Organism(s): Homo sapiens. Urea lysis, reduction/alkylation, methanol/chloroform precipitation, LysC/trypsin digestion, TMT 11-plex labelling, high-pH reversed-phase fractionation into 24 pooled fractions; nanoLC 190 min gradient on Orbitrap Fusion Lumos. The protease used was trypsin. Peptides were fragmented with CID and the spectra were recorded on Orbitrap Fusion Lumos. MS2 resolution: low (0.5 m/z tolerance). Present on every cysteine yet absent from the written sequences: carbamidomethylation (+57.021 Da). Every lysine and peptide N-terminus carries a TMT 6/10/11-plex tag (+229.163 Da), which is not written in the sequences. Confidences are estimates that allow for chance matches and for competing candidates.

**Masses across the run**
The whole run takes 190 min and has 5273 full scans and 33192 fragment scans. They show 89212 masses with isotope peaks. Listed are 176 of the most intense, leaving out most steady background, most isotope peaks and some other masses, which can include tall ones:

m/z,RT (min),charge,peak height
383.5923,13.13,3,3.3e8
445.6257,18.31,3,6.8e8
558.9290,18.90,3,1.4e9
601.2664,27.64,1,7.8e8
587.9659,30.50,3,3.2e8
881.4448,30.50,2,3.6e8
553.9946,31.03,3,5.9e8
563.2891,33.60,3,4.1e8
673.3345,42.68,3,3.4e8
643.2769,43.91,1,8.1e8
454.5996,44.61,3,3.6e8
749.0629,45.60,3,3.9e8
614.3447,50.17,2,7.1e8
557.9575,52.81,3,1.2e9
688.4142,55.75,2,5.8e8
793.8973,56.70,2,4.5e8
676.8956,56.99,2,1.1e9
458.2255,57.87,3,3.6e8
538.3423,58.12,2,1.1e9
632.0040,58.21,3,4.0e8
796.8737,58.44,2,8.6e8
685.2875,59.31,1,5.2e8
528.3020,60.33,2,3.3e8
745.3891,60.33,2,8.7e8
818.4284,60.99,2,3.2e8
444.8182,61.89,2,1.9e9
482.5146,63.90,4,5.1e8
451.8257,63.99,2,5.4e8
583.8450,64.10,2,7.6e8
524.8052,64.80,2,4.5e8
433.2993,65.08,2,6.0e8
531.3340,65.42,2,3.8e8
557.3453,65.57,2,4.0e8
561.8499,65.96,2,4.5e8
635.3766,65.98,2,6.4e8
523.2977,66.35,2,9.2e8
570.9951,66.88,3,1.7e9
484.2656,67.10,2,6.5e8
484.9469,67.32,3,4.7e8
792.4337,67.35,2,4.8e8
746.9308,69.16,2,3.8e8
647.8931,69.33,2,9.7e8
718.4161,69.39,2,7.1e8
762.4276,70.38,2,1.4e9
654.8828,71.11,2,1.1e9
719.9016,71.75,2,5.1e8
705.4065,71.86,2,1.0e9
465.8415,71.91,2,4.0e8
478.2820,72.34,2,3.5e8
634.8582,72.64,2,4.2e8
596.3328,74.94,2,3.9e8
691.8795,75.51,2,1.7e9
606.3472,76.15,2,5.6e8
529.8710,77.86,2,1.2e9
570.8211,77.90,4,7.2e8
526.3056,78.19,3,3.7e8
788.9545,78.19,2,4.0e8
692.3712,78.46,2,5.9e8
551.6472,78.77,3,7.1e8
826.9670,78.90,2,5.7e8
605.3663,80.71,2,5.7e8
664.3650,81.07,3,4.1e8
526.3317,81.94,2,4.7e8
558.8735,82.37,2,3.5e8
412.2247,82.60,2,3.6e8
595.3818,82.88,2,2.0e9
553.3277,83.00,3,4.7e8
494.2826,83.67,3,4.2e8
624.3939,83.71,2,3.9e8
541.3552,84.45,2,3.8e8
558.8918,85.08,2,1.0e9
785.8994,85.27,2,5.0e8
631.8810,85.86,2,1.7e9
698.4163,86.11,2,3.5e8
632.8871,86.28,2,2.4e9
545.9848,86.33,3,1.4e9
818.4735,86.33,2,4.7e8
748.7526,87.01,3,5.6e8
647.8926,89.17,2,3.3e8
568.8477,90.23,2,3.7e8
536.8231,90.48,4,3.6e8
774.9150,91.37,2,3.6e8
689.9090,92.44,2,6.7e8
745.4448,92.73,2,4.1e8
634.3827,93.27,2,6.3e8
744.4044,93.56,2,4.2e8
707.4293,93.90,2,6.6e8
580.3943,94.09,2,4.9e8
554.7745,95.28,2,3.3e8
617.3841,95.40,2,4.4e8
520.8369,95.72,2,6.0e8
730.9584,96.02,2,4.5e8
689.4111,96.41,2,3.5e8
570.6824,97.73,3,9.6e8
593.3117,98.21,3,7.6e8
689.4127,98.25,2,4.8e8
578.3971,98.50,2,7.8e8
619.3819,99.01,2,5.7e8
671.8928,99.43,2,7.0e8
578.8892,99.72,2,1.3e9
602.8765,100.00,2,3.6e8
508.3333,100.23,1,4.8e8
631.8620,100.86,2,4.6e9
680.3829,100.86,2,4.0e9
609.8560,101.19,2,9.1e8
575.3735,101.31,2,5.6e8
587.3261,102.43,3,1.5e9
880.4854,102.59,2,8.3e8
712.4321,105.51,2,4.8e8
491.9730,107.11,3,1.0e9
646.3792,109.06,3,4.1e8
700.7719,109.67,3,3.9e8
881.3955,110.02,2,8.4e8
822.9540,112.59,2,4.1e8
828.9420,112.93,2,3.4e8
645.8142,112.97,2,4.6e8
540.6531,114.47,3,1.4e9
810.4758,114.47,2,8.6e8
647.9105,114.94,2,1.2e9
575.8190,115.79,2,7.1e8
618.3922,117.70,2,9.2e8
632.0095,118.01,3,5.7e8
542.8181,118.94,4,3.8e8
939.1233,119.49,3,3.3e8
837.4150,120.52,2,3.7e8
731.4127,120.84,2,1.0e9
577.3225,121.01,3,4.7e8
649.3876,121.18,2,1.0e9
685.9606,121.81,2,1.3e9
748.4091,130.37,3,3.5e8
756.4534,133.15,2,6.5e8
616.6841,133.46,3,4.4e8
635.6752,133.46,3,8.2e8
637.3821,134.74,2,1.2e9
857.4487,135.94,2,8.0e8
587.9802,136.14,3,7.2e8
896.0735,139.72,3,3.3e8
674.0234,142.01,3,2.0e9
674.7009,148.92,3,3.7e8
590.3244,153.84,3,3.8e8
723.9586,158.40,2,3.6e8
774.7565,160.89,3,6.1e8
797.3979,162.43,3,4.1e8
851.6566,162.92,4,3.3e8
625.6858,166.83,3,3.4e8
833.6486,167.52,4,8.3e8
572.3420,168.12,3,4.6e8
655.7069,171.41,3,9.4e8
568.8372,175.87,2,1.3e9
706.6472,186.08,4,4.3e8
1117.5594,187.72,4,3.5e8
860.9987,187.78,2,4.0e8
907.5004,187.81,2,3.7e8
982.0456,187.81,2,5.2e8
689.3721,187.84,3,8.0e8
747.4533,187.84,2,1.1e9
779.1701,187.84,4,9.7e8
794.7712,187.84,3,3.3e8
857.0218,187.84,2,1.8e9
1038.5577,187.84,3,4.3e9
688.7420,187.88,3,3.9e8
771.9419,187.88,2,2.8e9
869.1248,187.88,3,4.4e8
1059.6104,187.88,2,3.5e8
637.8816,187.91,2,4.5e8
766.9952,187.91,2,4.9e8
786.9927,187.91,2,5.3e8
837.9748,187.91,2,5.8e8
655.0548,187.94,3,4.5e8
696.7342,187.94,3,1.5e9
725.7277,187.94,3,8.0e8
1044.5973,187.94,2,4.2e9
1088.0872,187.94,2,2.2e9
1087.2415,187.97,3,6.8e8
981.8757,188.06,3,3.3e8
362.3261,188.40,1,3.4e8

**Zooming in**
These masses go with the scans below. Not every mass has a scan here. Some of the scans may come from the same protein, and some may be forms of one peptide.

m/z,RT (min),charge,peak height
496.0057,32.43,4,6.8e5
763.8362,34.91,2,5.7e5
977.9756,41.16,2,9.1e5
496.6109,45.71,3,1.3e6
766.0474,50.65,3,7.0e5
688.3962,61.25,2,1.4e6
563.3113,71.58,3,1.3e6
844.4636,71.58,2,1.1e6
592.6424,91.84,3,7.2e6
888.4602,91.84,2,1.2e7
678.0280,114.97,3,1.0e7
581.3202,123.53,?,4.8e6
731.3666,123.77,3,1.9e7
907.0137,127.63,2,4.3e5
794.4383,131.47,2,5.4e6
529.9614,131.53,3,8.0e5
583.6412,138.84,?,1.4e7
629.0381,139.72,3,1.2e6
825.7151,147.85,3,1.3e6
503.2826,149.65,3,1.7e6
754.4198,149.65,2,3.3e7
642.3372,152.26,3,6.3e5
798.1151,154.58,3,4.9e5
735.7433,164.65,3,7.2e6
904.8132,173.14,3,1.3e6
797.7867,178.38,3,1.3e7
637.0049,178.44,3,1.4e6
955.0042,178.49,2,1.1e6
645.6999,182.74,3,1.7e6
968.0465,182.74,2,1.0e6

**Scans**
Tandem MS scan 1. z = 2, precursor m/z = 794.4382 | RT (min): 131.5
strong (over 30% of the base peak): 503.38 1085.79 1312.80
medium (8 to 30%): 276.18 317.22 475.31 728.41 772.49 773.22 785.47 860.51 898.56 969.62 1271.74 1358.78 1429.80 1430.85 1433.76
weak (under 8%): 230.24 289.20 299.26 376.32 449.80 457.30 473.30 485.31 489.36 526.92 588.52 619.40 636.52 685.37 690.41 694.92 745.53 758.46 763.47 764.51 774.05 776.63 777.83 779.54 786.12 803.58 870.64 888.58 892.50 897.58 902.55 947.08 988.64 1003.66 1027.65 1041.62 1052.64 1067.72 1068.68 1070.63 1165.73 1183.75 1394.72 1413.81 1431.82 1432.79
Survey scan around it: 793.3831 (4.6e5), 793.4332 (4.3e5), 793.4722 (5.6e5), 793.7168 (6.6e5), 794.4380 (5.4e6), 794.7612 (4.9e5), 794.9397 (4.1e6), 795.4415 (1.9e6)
Peak annotations: 276.18 [y2], 289.20 [a1], 317.22 [b1], 475.31 [a2], 485.31 [b2-H2O], 503.38 [b2], 619.40 [y5], 636.52 [y11++], 690.41 [y6], 728.41 [b4], 803.58 [y7], 860.51 [y8], 870.64 [a6], 898.56 [b6], 969.62 [b7], 988.64 [y9], 1052.64 [b8-H2O], 1067.72 [y10-H2O], 1070.63 [b8], 1085.79 [y10], 1165.73 [b9-H2O], 1183.75 [b9], 1271.74 [y11], 1312.80 [b10], 1413.81 [b11]
Potential peptides: {"SWPQGLATLETR": "high"}
From: E3 ubiquitin-protein ligase NRDP1 (RNF41, Q9H4P4)

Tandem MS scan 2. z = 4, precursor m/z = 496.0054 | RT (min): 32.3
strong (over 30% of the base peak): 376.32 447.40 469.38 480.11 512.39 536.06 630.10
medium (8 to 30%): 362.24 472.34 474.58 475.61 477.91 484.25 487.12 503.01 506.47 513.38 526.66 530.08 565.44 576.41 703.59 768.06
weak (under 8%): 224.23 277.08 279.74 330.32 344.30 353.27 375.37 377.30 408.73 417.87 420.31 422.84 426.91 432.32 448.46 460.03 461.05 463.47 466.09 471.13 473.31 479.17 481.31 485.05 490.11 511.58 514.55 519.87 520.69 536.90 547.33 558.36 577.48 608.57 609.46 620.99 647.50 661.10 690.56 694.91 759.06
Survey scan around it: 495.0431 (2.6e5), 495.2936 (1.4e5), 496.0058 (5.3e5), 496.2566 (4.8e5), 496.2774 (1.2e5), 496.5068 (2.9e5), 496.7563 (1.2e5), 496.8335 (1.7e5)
Peak annotations: 362.24 [y4++], 376.32 [y1], 377.30 [y1 13C], 447.40 [y2], 448.46 [y2 13C], 469.38 [b10+++], 472.34 [b7++], 512.39 [b11+++], 536.06 [b12+++], 565.44 [b8++], 576.41 [y3], 577.48 [y3 13C], 630.10 [b9++], 703.59 [b10++], 768.06 [b11++]
Potential peptides: {"APDGHHVWEM(+15.99)EAK": "fairly high"}
From: Nuclear factor of activated T-cells, cytoplasmic 1 (NFATC1, O95644)

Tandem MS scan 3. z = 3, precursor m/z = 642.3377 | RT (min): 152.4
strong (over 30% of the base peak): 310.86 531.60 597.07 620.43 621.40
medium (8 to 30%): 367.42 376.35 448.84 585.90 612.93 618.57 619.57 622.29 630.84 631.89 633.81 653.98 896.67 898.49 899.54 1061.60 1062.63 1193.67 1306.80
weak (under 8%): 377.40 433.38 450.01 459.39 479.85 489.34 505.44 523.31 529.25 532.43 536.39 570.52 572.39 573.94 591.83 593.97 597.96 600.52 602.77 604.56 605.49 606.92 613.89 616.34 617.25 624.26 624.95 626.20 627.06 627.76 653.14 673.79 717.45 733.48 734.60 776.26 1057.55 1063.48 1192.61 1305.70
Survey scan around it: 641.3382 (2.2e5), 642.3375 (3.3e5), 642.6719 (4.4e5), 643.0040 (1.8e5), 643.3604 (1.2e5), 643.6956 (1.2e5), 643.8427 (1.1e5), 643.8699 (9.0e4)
Peak annotations: 310.86 [y3++], 367.42 [y4++], 376.35 [y1], 377.40 [y1 13C], 523.31 [y2], 531.60 [b7++], 572.39 [b4], 597.07 [b8++], 620.43 [y3], 717.45 [b5-H2O], 733.48 [y4], 898.49 [b6], 1061.60 [b7], 1192.61 [b8], 1305.70 [b9]
Potential peptides: {"GPTSYYYMLPM(+15.99)K": "high"}
From: Large ribosomal subunit protein uL4m (MRPL4, Q9BYD3)

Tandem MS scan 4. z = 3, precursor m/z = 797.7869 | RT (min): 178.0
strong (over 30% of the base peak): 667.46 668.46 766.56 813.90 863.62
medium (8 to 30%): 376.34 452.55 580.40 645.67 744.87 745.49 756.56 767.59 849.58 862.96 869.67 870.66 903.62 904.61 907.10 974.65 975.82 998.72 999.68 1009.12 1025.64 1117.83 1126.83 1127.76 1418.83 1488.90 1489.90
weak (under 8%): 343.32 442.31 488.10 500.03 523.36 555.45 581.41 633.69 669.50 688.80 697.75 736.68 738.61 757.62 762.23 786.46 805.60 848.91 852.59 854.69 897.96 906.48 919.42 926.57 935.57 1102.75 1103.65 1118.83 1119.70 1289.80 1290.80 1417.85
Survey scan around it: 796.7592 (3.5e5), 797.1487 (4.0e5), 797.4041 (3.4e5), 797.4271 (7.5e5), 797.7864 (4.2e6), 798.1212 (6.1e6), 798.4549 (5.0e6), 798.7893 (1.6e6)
Peak annotations: 343.32 [b1], 376.34 [y1], 442.31 [b2], 452.55 [y6++], 488.10 [y7++], 523.36 [y2], 555.45 [b3], 580.40 [y3], 581.41 [y3 13C], 633.69 [y9++], 645.67 [b9++], 667.46 [y4], 668.46 [y4 13C], 697.75 [y10++], 738.61 [b5-H2O], 744.87 [b11++], 756.56 [b5], 762.23 [y11++], 766.56 [y5], 767.59 [y5 13C], 813.90 [b12++], 852.59 [b6-NH3], 862.96 [b13++], 869.67 [b6], 870.66 [b6 13C], 903.62 [y6], 904.61 [y6 13C], 906.48 [b14++], 974.65 [y7], 975.82 [y15++], 998.72 [b7], 999.68 [b7 13C], 1102.75 [y8], 1103.65 [y8 13C], 1126.83 [b8], 1127.76 [b8 13C], 1289.80 [b9], 1290.80 [b9 13C], 1417.85 [b10], 1488.90 [b11]
Potential peptides: {"IVLNSIEQYQAHVSGFK": "high"}
From: Zinc finger protein 346 (ZNF346, Q9UL40)

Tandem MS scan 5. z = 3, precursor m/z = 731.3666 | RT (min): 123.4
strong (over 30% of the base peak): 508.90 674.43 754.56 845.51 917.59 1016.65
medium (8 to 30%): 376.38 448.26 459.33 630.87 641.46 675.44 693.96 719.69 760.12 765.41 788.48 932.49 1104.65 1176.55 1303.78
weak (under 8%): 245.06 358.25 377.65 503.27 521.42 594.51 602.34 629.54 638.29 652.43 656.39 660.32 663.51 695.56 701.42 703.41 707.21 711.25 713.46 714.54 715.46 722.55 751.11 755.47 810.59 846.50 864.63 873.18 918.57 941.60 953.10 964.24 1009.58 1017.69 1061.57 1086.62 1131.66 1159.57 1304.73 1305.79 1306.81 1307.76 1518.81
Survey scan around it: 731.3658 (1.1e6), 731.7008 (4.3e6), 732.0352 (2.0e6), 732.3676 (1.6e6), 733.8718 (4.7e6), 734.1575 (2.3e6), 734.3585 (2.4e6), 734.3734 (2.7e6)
Peak annotations: 448.26 [y3], 459.33 [b6++], 508.90 [b7++], 630.87 [b9++], 638.29 [y11++], 641.46 [b4], 656.39 [y5-H2O], 674.43 [y5], 675.44 [y5 13C], 693.96 [b11-H2O++], 719.69 [y12++], 751.11 [b12-H2O++], 754.56 [b5], 755.47 [b5 13C], 760.12 [b12++], 788.48 [y6], 845.51 [y7], 846.50 [y7 13C], 873.18 [b14++], 917.59 [b6], 918.57 [b6 13C], 932.49 [y8], 953.10 [b15++], 1009.58 [b16++], 1016.65 [b7], 1017.69 [b7 13C], 1061.57 [y9], 1131.66 [b8], 1159.57 [y10-NH3], 1176.55 [y10], 1518.81 [b12]
Potential peptides: {"PSNILYVDESGNPECLR": "high"}
From: Ribosomal protein S6 kinase alpha-1 (RPS6KA1, Q15418)

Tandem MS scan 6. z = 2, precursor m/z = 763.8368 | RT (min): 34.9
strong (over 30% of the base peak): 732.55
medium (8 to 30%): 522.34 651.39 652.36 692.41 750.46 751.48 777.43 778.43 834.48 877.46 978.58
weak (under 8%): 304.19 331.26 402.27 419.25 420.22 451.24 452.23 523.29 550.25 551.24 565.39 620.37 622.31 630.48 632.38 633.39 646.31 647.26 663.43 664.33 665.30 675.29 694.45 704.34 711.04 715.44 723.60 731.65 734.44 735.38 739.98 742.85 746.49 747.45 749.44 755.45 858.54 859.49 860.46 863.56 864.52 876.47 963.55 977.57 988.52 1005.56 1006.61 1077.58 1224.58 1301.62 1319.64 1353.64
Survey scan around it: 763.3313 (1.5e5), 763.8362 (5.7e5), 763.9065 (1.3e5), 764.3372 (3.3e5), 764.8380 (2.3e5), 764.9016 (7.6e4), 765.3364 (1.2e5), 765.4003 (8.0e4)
Peak annotations: none made
Potential peptides: no confident match

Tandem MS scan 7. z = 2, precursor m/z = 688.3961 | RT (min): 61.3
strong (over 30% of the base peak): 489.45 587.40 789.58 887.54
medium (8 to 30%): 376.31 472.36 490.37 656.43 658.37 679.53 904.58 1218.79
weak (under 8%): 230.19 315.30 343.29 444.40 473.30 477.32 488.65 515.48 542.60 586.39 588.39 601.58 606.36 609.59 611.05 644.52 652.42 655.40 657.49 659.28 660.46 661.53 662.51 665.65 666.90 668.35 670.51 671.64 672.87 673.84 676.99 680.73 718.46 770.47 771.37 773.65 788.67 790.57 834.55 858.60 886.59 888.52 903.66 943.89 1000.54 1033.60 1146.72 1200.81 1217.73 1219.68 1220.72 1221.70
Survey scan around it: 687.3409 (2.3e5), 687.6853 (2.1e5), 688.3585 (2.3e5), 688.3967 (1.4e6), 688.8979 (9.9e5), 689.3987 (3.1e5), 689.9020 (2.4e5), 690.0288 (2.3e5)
Peak annotations: 315.30 [a1], 343.29 [b1], 444.40 [a2], 472.36 [b2], 473.30 [b2 13C], 587.40 [b3 or y5], 658.37 [y6], 659.28 [y6 13C], 679.53 [precursor-H2O++], 718.46 [b4], 789.58 [y7], 790.57 [y7 13C], 886.59 [y8-H2O], 887.54 [y8-NH3], 888.52 [b6], 904.58 [y8], 1033.60 [y9]
Potential peptides: {"IEDMAVSLIR": "fairly high"}
From: Zinc finger protein with KRAB and SCAN domains 8 (ZKSCAN8, Q15776)

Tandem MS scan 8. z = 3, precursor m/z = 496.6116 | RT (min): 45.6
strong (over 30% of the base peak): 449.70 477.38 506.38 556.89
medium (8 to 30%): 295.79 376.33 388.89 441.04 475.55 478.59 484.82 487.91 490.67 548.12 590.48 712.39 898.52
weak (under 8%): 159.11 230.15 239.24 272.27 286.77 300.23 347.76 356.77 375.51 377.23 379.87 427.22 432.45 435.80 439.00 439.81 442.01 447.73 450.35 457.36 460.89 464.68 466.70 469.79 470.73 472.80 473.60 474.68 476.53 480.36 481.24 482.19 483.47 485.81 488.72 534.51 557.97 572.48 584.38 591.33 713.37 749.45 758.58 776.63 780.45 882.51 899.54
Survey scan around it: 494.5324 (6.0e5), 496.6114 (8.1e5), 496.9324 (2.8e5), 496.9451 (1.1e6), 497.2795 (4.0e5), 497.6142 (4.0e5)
Peak annotations: none made
Potential peptides: unidentified

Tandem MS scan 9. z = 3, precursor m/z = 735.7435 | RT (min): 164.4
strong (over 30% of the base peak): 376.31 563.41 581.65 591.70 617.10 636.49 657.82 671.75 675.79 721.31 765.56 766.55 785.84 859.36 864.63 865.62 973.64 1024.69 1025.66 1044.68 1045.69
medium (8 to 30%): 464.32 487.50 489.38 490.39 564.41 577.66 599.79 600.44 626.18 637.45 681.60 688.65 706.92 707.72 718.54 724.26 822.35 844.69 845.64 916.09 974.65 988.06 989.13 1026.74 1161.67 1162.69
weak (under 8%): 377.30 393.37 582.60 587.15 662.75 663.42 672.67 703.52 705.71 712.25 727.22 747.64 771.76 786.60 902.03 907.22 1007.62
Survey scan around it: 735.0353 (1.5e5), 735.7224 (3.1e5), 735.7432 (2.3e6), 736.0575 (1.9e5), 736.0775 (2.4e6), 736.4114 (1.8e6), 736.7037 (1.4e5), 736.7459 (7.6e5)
Peak annotations: 376.31 [y1], 377.30 [y1 13C], 393.37 [b1], 464.32 [b2], 487.50 [b7++], 489.38 [y2], 490.39 [y2 13C], 563.41 [b3], 564.41 [b3 13C], 581.65 [y7++ or y13+++], 591.70 [b9++], 617.10 [y8++], 636.49 [y3], 637.45 [y3 13C], 671.75 [b10++], 681.60 [y9++], 703.52 [a5], 721.31 [b11++], 747.64 [y4-H2O], 765.56 [y4], 766.55 [y4 13C], 785.84 [b12++], 822.35 [y12++], 844.69 [b6], 859.36 [b13++], 864.63 [y5], 865.62 [y5 13C], 973.64 [b7], 974.65 [b7 13C], 1007.62 [y6-NH3], 1024.69 [y6], 1044.68 [b8], 1161.67 [y7]
Potential peptides: {"YAVPALEAHCVEFLK": "high"}
From: BTB/POZ domain-containing protein 2 (BTBD2, Q9BX70)

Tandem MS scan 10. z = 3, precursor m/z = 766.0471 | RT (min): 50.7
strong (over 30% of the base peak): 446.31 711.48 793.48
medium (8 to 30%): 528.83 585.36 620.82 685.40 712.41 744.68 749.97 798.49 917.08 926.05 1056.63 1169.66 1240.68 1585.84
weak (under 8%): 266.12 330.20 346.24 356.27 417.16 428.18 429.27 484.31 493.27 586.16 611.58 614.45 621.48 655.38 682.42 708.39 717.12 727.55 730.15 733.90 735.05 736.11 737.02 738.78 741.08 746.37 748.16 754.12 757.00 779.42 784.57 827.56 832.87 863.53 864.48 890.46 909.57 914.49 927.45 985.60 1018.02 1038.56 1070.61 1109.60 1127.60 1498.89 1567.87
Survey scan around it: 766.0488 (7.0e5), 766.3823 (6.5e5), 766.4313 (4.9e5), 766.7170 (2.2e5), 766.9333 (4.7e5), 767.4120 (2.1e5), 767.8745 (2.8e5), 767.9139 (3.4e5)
Peak annotations: 356.27 [y7++], 446.31 [y4], 528.83 [y10++ or b10++], 585.36 [b11++], 614.45 [y6], 620.82 [y12++ or b12++], 655.38 [b5], 685.40 [b13++], 711.48 [y7], 741.08 [b14-H2O++], 749.97 [b14++], 798.49 [y8], 827.56 [b7], 890.46 [b17++], 909.57 [y9-H2O], 914.49 [b8], 917.08 [b18-H2O++], 926.05 [b18++], 927.45 [y9], 985.60 [b9], 1018.02 [b20++], 1056.63 [b10 or y10], 1109.60 [y11-H2O], 1127.60 [y11], 1169.66 [b11], 1240.68 [y12 or b12], 1498.89 [b14], 1585.84 [b15]
Potential peptides: {"GAAPEGDSAALAEESPPAPSSR": "high"}
From: Ras-associating and dilute domain-containing protein (RADIL, Q96JH8)

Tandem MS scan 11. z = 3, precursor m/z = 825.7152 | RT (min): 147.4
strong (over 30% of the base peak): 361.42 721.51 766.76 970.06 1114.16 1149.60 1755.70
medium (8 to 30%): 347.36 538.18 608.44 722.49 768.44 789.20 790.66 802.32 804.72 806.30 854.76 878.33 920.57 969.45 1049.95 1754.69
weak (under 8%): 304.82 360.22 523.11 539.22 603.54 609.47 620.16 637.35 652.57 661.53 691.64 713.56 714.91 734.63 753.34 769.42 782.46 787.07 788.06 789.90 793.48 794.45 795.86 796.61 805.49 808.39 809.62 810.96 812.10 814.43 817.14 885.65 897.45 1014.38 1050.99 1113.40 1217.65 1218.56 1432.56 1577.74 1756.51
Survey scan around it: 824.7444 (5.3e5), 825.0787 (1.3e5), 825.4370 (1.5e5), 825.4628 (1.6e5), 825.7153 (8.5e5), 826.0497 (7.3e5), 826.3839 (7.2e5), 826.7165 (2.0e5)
Peak annotations: 304.82 [b4++], 360.22 [y3-H2O], 361.42 [b5++], 538.18 [y4], 539.22 [y4 13C], 608.44 [b4], 637.35 [y5], 652.57 [b11++], 721.51 [b5], 722.49 [b5 13C], 768.44 [y6], 769.42 [y6 13C], 789.90 [b13++], 854.76 [b14++], 897.45 [y7], 969.45 [b16++], 1049.95 [b17++], 1754.69 [y15]
Potential peptides: {"HLGAIPPESGDFQEMVCQAC": "high"}
From: Putative E3 ubiquitin-protein ligase UBR7 (UBR7, Q8N806)

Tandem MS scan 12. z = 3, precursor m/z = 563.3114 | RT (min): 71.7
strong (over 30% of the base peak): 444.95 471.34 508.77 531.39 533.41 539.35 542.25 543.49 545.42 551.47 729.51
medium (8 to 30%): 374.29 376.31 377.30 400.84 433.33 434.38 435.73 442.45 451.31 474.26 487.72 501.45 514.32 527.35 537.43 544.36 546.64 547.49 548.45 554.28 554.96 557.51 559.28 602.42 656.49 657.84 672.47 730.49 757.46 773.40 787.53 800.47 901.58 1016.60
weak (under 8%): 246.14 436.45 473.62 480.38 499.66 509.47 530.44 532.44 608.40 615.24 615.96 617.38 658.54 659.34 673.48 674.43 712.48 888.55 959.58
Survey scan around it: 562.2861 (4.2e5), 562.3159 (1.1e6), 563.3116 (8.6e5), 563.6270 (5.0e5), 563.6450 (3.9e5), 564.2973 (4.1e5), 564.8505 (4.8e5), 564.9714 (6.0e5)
Peak annotations: 246.14 [y2], 374.29 [y3], 400.84 [y8++], 442.45 [y9-H2O++], 444.95 [b6++], 451.31 [y9++], 471.34 [b7-H2O++], 480.38 [b7++], 508.77 [b8++], 545.42 [a3], 557.51 [precursor-H2O+++], 559.28 [y5], 615.96 [y12++], 656.49 [b4-H2O or y13-H2O++], 657.84 [b11++], 672.47 [y6], 673.48 [y6 13C], 674.43 [b4], 712.48 [y7-NH3], 729.51 [y7], 730.49 [y7 13C], 757.46 [b13++], 787.53 [b5], 800.47 [y8], 888.55 [b6], 901.58 [y9], 959.58 [b7], 1016.60 [b8]
Potential peptides: {"EVDTITAGINAQAR": "high"}
From: Ras-associating and dilute domain-containing protein (RADIL, Q96JH8)

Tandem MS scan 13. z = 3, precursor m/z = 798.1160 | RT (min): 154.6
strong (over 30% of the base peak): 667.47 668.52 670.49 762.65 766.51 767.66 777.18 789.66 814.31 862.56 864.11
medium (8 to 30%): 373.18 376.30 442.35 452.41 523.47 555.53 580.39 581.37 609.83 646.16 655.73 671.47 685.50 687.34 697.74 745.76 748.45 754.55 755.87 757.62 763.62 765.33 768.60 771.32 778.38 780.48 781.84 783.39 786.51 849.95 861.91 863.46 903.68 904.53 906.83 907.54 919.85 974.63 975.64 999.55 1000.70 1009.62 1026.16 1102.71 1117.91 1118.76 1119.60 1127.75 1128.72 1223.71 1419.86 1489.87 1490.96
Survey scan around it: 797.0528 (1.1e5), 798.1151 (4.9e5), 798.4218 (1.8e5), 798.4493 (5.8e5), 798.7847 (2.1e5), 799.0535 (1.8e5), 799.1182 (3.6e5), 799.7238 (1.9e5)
Relative to scan 4, this peptide measures about 0.99 Da heavier. Recurring here: that scan's y3, y4, y5, y6, y6++, y7, y8 and y10++.
Peak annotations: 376.30 [y1], 442.35 [b2], 452.41 [y6++], 523.47 [y2], 555.53 [b3 or b8-H2O++], 580.39 [y3], 581.37 [y3 13C], 646.16 [b9++], 667.47 [y4], 668.52 [y4 13C], 670.49 [b4], 671.47 [b4 13C], 697.74 [y10++], 745.76 [b11++], 748.45 [y5-H2O], 757.62 [b5], 766.51 [y5], 767.66 [y5 13C], 814.31 [b12++], 861.91 [y13++], 903.68 [y6], 904.53 [y6 13C], 919.85 [y14++], 974.63 [y7], 975.64 [y7 13C], 999.55 [b7], 1102.71 [y8], 1127.75 [b8], 1489.87 [b11]
Potential peptides: {"IVLN(+0.98)SIEQYQAHVSGFK": "high"}
From: Zinc finger protein 346 (ZNF346, Q9UL40)

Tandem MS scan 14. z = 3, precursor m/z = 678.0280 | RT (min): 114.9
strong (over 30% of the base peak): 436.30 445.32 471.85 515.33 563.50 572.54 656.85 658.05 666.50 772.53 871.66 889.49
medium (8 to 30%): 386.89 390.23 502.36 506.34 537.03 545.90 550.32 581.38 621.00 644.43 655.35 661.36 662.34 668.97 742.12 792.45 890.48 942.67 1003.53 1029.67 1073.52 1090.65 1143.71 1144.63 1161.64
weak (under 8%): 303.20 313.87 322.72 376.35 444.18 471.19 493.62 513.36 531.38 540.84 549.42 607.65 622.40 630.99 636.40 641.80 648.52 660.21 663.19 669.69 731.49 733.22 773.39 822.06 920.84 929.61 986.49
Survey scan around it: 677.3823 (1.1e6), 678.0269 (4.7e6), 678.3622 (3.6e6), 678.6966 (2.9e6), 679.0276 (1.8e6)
Peak annotations: 303.20 [y2], 386.89 [b5++], 390.23 [y3], 436.30 [b6++], 445.32 [y7++], 471.85 [b7++], 502.36 [y8++], 506.34 [b8-H2O++], 513.36 [b3-H2O], 515.33 [b8++], 531.38 [b3], 537.03 [y9-H2O++], 545.90 [y9++], 550.32 [y4], 563.50 [b9-H2O++], 572.54 [b9++], 581.38 [y10++], 621.00 [b10++], 630.99 [y11++], 644.43 [b4], 661.36 [y5-H2O], 742.12 [b12++], 772.53 [b5], 773.39 [b5 13C], 792.45 [y6], 822.06 [b13++], 871.66 [b6], 889.49 [y7], 890.48 [y7 13C], 929.61 [b15++], 942.67 [b7], 986.49 [y8-NH3], 1003.53 [y8], 1029.67 [b8], 1073.52 [y9-NH3], 1090.65 [y9], 1143.71 [b9], 1144.63 [b9 13C], 1161.64 [y10]
Potential peptides: {"TLSLQVASNPIECSQR": "high"}
From: Nuclear factor of activated T-cells, cytoplasmic 1 (NFATC1, O95644)

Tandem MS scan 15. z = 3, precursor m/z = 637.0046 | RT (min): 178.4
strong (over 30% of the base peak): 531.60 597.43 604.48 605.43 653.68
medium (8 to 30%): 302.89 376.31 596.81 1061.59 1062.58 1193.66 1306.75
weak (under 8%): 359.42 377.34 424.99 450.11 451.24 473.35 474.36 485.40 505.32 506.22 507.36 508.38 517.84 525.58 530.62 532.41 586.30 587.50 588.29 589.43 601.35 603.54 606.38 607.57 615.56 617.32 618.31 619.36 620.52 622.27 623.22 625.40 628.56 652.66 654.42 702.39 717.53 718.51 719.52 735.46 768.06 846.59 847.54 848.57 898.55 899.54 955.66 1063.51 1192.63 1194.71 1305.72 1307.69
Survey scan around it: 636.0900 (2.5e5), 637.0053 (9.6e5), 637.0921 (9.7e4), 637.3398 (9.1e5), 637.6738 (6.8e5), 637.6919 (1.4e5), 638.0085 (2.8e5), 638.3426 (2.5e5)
Compared with scan 3, the neutral mass is about 16.00 Da lighter. Recurring here: that scan's b6, b7, b7++, b8, b8++, b9 and y1. Moved by the same mass, divided by the ion's charge: that scan's y2 to 507.36, y3 to 604.48, y3++ to 302.89, y4 to 717.53.
Peak annotations: 302.89 [y3++], 376.31 [y1], 377.34 [y1 13C], 507.36 [y2], 508.38 [y2 13C], 531.60 [b7++], 596.81 [b8++], 604.48 [y3], 605.43 [y3 13C], 653.68 [b9++], 717.53 [y4], 898.55 [b6], 1061.59 [b7], 1192.63 [b8], 1305.72 [b9]
Potential peptides: {"GPTSYYYMLPMK": "high"}
From: Large ribosomal subunit protein uL4m (MRPL4, Q9BYD3)

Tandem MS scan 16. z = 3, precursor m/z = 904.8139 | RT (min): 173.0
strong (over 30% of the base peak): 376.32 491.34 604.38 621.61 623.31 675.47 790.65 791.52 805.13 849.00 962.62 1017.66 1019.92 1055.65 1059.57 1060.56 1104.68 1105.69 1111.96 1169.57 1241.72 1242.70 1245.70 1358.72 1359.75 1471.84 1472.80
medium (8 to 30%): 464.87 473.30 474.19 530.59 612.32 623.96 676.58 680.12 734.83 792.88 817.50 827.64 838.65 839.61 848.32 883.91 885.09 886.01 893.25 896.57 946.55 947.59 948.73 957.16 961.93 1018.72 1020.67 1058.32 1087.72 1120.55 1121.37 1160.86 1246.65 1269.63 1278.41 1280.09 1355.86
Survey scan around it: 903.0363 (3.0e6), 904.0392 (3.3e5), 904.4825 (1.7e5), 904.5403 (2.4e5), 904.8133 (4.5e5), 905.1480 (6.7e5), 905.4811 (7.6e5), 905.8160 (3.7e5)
Peak annotations: 376.32 [y1], 473.30 [b2], 491.34 [y2], 604.38 [y3], 621.61 [y9++], 675.47 [y4], 676.58 [y4 13C], 680.12 [b9++], 734.83 [y11++], 790.65 [y5], 805.13 [b11++], 817.50 [b5], 827.64 [y12++], 839.61 [b12-H2O++], 848.32 [b12++], 883.91 [y13++], 896.57 [b13-H2O++], 946.55 [b6], 947.59 [b6 13C], 948.73 [y14++], 961.93 [b14++], 1017.66 [y7], 1018.72 [y7 13C], 1019.92 [b15++], 1059.57 [b7], 1060.56 [b7 13C], 1087.72 [y8-NH3], 1104.68 [y8], 1111.96 [b17++], 1120.55 [y17++], 1241.72 [y9], 1242.70 [y9 13C], 1245.70 [b8], 1246.65 [b8 13C], 1358.72 [b9], 1471.84 [b10], 1472.80 [b10 13C]
Potential peptides: {"QDNTEELWLLHSNIDAIDK": "high"}
From: Myotubularin-related protein 9 (MTMR9, Q96QG7)

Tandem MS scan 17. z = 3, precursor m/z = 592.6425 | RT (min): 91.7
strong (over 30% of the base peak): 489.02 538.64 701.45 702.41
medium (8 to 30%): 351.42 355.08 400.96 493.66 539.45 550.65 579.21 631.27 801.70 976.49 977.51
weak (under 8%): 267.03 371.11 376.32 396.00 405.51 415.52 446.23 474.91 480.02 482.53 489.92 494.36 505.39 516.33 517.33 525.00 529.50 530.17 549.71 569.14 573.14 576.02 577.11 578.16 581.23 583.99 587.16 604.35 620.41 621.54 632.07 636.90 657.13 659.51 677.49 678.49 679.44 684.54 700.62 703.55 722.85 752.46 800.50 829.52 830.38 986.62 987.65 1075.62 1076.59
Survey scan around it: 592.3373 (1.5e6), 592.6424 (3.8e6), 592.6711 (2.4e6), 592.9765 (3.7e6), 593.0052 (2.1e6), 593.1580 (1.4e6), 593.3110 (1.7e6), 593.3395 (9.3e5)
Peak annotations: 351.42 [y7++], 400.96 [y8++], 446.23 [y4], 489.02 [b8++], 538.64 [b9++], 604.35 [y6], 701.45 [y7], 800.50 [y8], 801.70 [b15++], 829.52 [b7], 830.38 [b7 13C], 976.49 [b8], 1075.62 [b9]
Potential peptides: {"GSPGEDGFVPSALGTR": "fairly high"}
From: EEF1A lysine methyltransferase 2 (EEF1AKMT2, Q5JPI9)

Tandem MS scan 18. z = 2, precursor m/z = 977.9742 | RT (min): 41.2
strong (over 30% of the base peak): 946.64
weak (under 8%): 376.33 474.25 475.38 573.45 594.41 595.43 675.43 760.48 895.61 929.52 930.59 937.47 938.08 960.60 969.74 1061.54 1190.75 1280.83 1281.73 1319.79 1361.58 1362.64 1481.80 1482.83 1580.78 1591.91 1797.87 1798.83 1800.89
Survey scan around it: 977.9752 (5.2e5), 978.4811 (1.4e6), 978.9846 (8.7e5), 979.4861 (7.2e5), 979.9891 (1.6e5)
Peak annotations: 376.33 [y1], 474.25 [b2], 594.41 [y3], 595.43 [y3 13C], 675.43 [b4], 895.61 [y6], 1361.58 [b11]
Potential peptides: {"EDSNPNSSGEDAFK": "fairly high"}
From: AF4/FMR2 family member 2 (AFF2, P51816)

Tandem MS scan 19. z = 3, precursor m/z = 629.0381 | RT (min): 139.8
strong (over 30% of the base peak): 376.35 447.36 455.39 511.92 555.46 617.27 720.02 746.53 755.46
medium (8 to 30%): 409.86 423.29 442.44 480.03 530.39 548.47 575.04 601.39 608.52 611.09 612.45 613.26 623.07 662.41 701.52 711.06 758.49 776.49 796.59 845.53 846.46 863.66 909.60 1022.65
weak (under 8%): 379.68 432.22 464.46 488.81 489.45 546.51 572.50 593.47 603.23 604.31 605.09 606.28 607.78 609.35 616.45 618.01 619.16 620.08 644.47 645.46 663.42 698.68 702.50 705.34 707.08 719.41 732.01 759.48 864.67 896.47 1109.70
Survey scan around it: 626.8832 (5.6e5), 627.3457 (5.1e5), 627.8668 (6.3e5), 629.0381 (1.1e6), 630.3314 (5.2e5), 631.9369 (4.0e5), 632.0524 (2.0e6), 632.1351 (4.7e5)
Peak annotations: 376.35 [y1], 423.29 [y7-H2O++], 432.22 [y7++], 442.44 [b2], 447.36 [y2], 455.39 [b6++], 480.03 [y8-H2O++], 488.81 [y8++], 511.92 [b7++], 530.39 [y3-H2O], 548.47 [y3], 555.46 [b8++], 575.04 [b9-H2O++], 608.52 [a4], 612.45 [b10++], 623.07 [precursor-H2O+++], 644.47 [y4-H2O], 662.41 [y4], 663.42 [y4 13C], 701.52 [y5-H2O], 711.06 [b12-H2O++], 719.41 [y5], 720.02 [b12++], 746.53 [b13-H2O++], 755.46 [b13++], 758.49 [y6-H2O], 776.49 [y6], 796.59 [b5], 845.53 [y7-H2O], 846.46 [y7-H2O 13C], 863.66 [y7], 864.67 [y7 13C], 909.60 [b6], 1022.65 [b7], 1109.70 [b8]
Potential peptides: {"VLPPCIISGGNTAK": "high"}
From: AF4/FMR2 family member 2 (AFF2, P51816)

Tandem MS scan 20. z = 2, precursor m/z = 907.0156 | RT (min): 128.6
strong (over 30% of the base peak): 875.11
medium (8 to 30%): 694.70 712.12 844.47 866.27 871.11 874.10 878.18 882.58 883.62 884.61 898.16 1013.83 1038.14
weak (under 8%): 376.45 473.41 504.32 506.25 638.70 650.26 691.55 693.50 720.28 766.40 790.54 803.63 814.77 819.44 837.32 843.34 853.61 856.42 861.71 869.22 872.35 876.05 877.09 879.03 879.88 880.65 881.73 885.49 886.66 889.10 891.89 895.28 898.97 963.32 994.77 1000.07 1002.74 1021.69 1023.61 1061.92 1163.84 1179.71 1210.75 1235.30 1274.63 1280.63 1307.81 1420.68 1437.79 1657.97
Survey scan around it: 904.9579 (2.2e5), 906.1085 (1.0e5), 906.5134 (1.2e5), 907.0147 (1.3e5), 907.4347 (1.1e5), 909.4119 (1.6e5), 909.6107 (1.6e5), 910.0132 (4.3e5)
Peak annotations: 376.45 [y1], 504.32 [y3], 506.25 [b2], 691.55 [b4], 790.54 [b5], 898.16 [precursor-H2O++], 1023.61 [y7], 1179.71 [y9], 1210.75 [b8], 1307.81 [y10], 1437.79 [b11]
Potential peptides: {"YLQGVYQEVGAK": "fairly high"}
From: PWWP domain-containing DNA repair factor 3A (PWWP3A, Q2TAK8)

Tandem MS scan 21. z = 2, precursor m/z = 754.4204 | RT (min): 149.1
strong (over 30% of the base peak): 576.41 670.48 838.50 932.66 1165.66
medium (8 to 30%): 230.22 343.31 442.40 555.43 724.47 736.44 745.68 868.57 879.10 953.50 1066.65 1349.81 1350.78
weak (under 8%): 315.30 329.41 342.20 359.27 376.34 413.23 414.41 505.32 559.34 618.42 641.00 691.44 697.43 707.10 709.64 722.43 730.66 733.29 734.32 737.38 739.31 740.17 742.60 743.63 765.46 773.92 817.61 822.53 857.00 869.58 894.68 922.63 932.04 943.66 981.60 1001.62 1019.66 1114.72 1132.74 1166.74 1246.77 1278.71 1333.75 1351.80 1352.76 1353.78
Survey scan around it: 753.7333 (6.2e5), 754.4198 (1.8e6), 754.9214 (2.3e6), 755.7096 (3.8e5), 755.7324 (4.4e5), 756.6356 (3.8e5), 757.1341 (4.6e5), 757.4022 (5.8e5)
Peak annotations: 315.30 [a1], 343.31 [b1], 359.27 [y3-NH3], 376.34 [y3], 442.40 [b2], 555.43 [b3], 559.34 [y5-NH3], 576.41 [y5], 670.48 [b4], 691.44 [y6], 745.68 [precursor-H2O++], 817.61 [b5], 838.50 [y7], 932.66 [b6], 953.50 [y8], 1001.62 [b7-H2O], 1019.66 [b7], 1066.65 [y9], 1114.72 [b8-H2O], 1132.74 [b8], 1165.66 [y10], 1166.74 [y10 13C], 1246.77 [b9], 1333.75 [b10]
Potential peptides: {"IVIDFDSINSR": "high"}
From: Deoxycytidylate deaminase (DCTD, P32321)

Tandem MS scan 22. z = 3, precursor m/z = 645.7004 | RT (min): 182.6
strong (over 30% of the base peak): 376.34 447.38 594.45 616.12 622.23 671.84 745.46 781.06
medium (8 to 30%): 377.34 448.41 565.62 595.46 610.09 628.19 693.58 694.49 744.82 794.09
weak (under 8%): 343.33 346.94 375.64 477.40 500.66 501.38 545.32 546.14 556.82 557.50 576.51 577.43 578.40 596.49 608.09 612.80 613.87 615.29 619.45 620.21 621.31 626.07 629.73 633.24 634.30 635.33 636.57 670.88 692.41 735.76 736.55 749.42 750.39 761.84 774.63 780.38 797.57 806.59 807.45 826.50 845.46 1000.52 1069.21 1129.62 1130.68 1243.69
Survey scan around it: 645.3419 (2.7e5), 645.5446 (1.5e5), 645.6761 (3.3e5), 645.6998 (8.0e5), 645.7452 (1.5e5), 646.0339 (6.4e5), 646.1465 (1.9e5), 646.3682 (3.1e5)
Peak annotations: 376.34 [y1], 377.34 [y1 13C], 447.38 [y2], 448.41 [y2 13C], 565.62 [b8++], 576.51 [y3-H2O], 577.43 [y3-H2O 13C], 594.45 [y3], 622.23 [b9++], 671.84 [b10++], 693.58 [y4], 744.82 [b11++], 780.38 [b12++], 1000.52 [b7], 1129.62 [b8]
Potential peptides: {"DLEGENIEIVFAK": "fairly high"}
From: Heterogeneous nuclear ribonucleoprotein Q (SYNCRIP, O60506)

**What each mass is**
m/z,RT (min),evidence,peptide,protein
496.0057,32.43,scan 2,APDGHHVWEM(+15.99)EAK,NFATC1
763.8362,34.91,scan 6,unknown,-
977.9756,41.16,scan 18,EDSNPNSSGEDAFK,AFF2
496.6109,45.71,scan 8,unknown,-
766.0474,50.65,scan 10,GAAPEGDSAALAEESPPAPSSR,RADIL
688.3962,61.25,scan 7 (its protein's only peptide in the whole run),IEDMAVSLIR,ZKSCAN8 (rests on one peptide)
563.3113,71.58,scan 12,EVDTITAGINAQAR,RADIL
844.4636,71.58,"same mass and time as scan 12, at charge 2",EVDTITAGINAQAR,RADIL
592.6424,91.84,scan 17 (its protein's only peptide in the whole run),GSPGEDGFVPSALGTR,EEF1AKMT2 (rests on one peptide)
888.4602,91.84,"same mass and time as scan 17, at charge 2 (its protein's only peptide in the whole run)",GSPGEDGFVPSALGTR,EEF1AKMT2 (rests on one peptide)
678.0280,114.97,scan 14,TLSLQVASNPIECSQR,NFATC1
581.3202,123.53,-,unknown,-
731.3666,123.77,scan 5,PSNILYVDESGNPECLR,RPS6KA1
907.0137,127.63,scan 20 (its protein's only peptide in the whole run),YLQGVYQEVGAK,PWWP3A (rests on one peptide)
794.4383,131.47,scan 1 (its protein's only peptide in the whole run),SWPQGLATLETR,RNF41 (rests on one peptide)
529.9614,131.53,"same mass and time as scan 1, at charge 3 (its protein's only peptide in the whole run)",SWPQGLATLETR,RNF41 (rests on one peptide)
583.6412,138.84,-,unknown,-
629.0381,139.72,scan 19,VLPPCIISGGNTAK,AFF2
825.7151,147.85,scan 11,HLGAIPPESGDFQEMVCQAC,UBR7
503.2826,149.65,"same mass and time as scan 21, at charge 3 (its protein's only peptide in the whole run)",IVIDFDSINSR,DCTD (rests on one peptide)
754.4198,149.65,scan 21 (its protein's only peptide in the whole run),IVIDFDSINSR,DCTD (rests on one peptide)
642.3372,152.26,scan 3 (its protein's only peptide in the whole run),GPTSYYYMLPM(+15.99)K,MRPL4 (rests on one peptide)
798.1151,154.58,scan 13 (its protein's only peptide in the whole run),IVLN(+0.98)SIEQYQAHVSGFK,ZNF346 (rests on one peptide)
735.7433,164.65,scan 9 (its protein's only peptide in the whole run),YAVPALEAHCVEFLK,BTBD2 (rests on one peptide)
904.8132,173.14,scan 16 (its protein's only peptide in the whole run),QDNTEELWLLHSNIDAIDK,MTMR9 (rests on one peptide)
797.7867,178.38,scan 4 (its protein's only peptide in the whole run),IVLNSIEQYQAHVSGFK,ZNF346 (rests on one peptide)
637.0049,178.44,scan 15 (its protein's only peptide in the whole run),GPTSYYYMLPMK,MRPL4 (rests on one peptide)
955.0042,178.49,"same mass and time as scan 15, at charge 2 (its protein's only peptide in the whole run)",GPTSYYYMLPMK,MRPL4 (rests on one peptide)
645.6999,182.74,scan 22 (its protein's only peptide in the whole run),DLEGENIEIVFAK,SYNCRIP (rests on one peptide)
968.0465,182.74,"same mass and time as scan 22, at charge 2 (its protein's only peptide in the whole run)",DLEGENIEIVFAK,SYNCRIP (rests on one peptide)

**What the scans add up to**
- Scans 2 and 14: 2 peptides of Nuclear factor of activated T-cells, cytoplasmic 1 (NFATC1, O95644). These scans cover residues 575-590 and 633-645 of its 943 residues.
- Scans 10 and 12: 2 peptides of Ras-associating and dilute domain-containing protein (RADIL, Q96JH8). These scans cover residues 172-185 and 943-964 of its 1075 residues.
- Scans 18 and 19: 2 peptides of AF4/FMR2 family member 2 (AFF2, P51816). These scans cover residues 218-231 and 732-745 of its 1311 residues.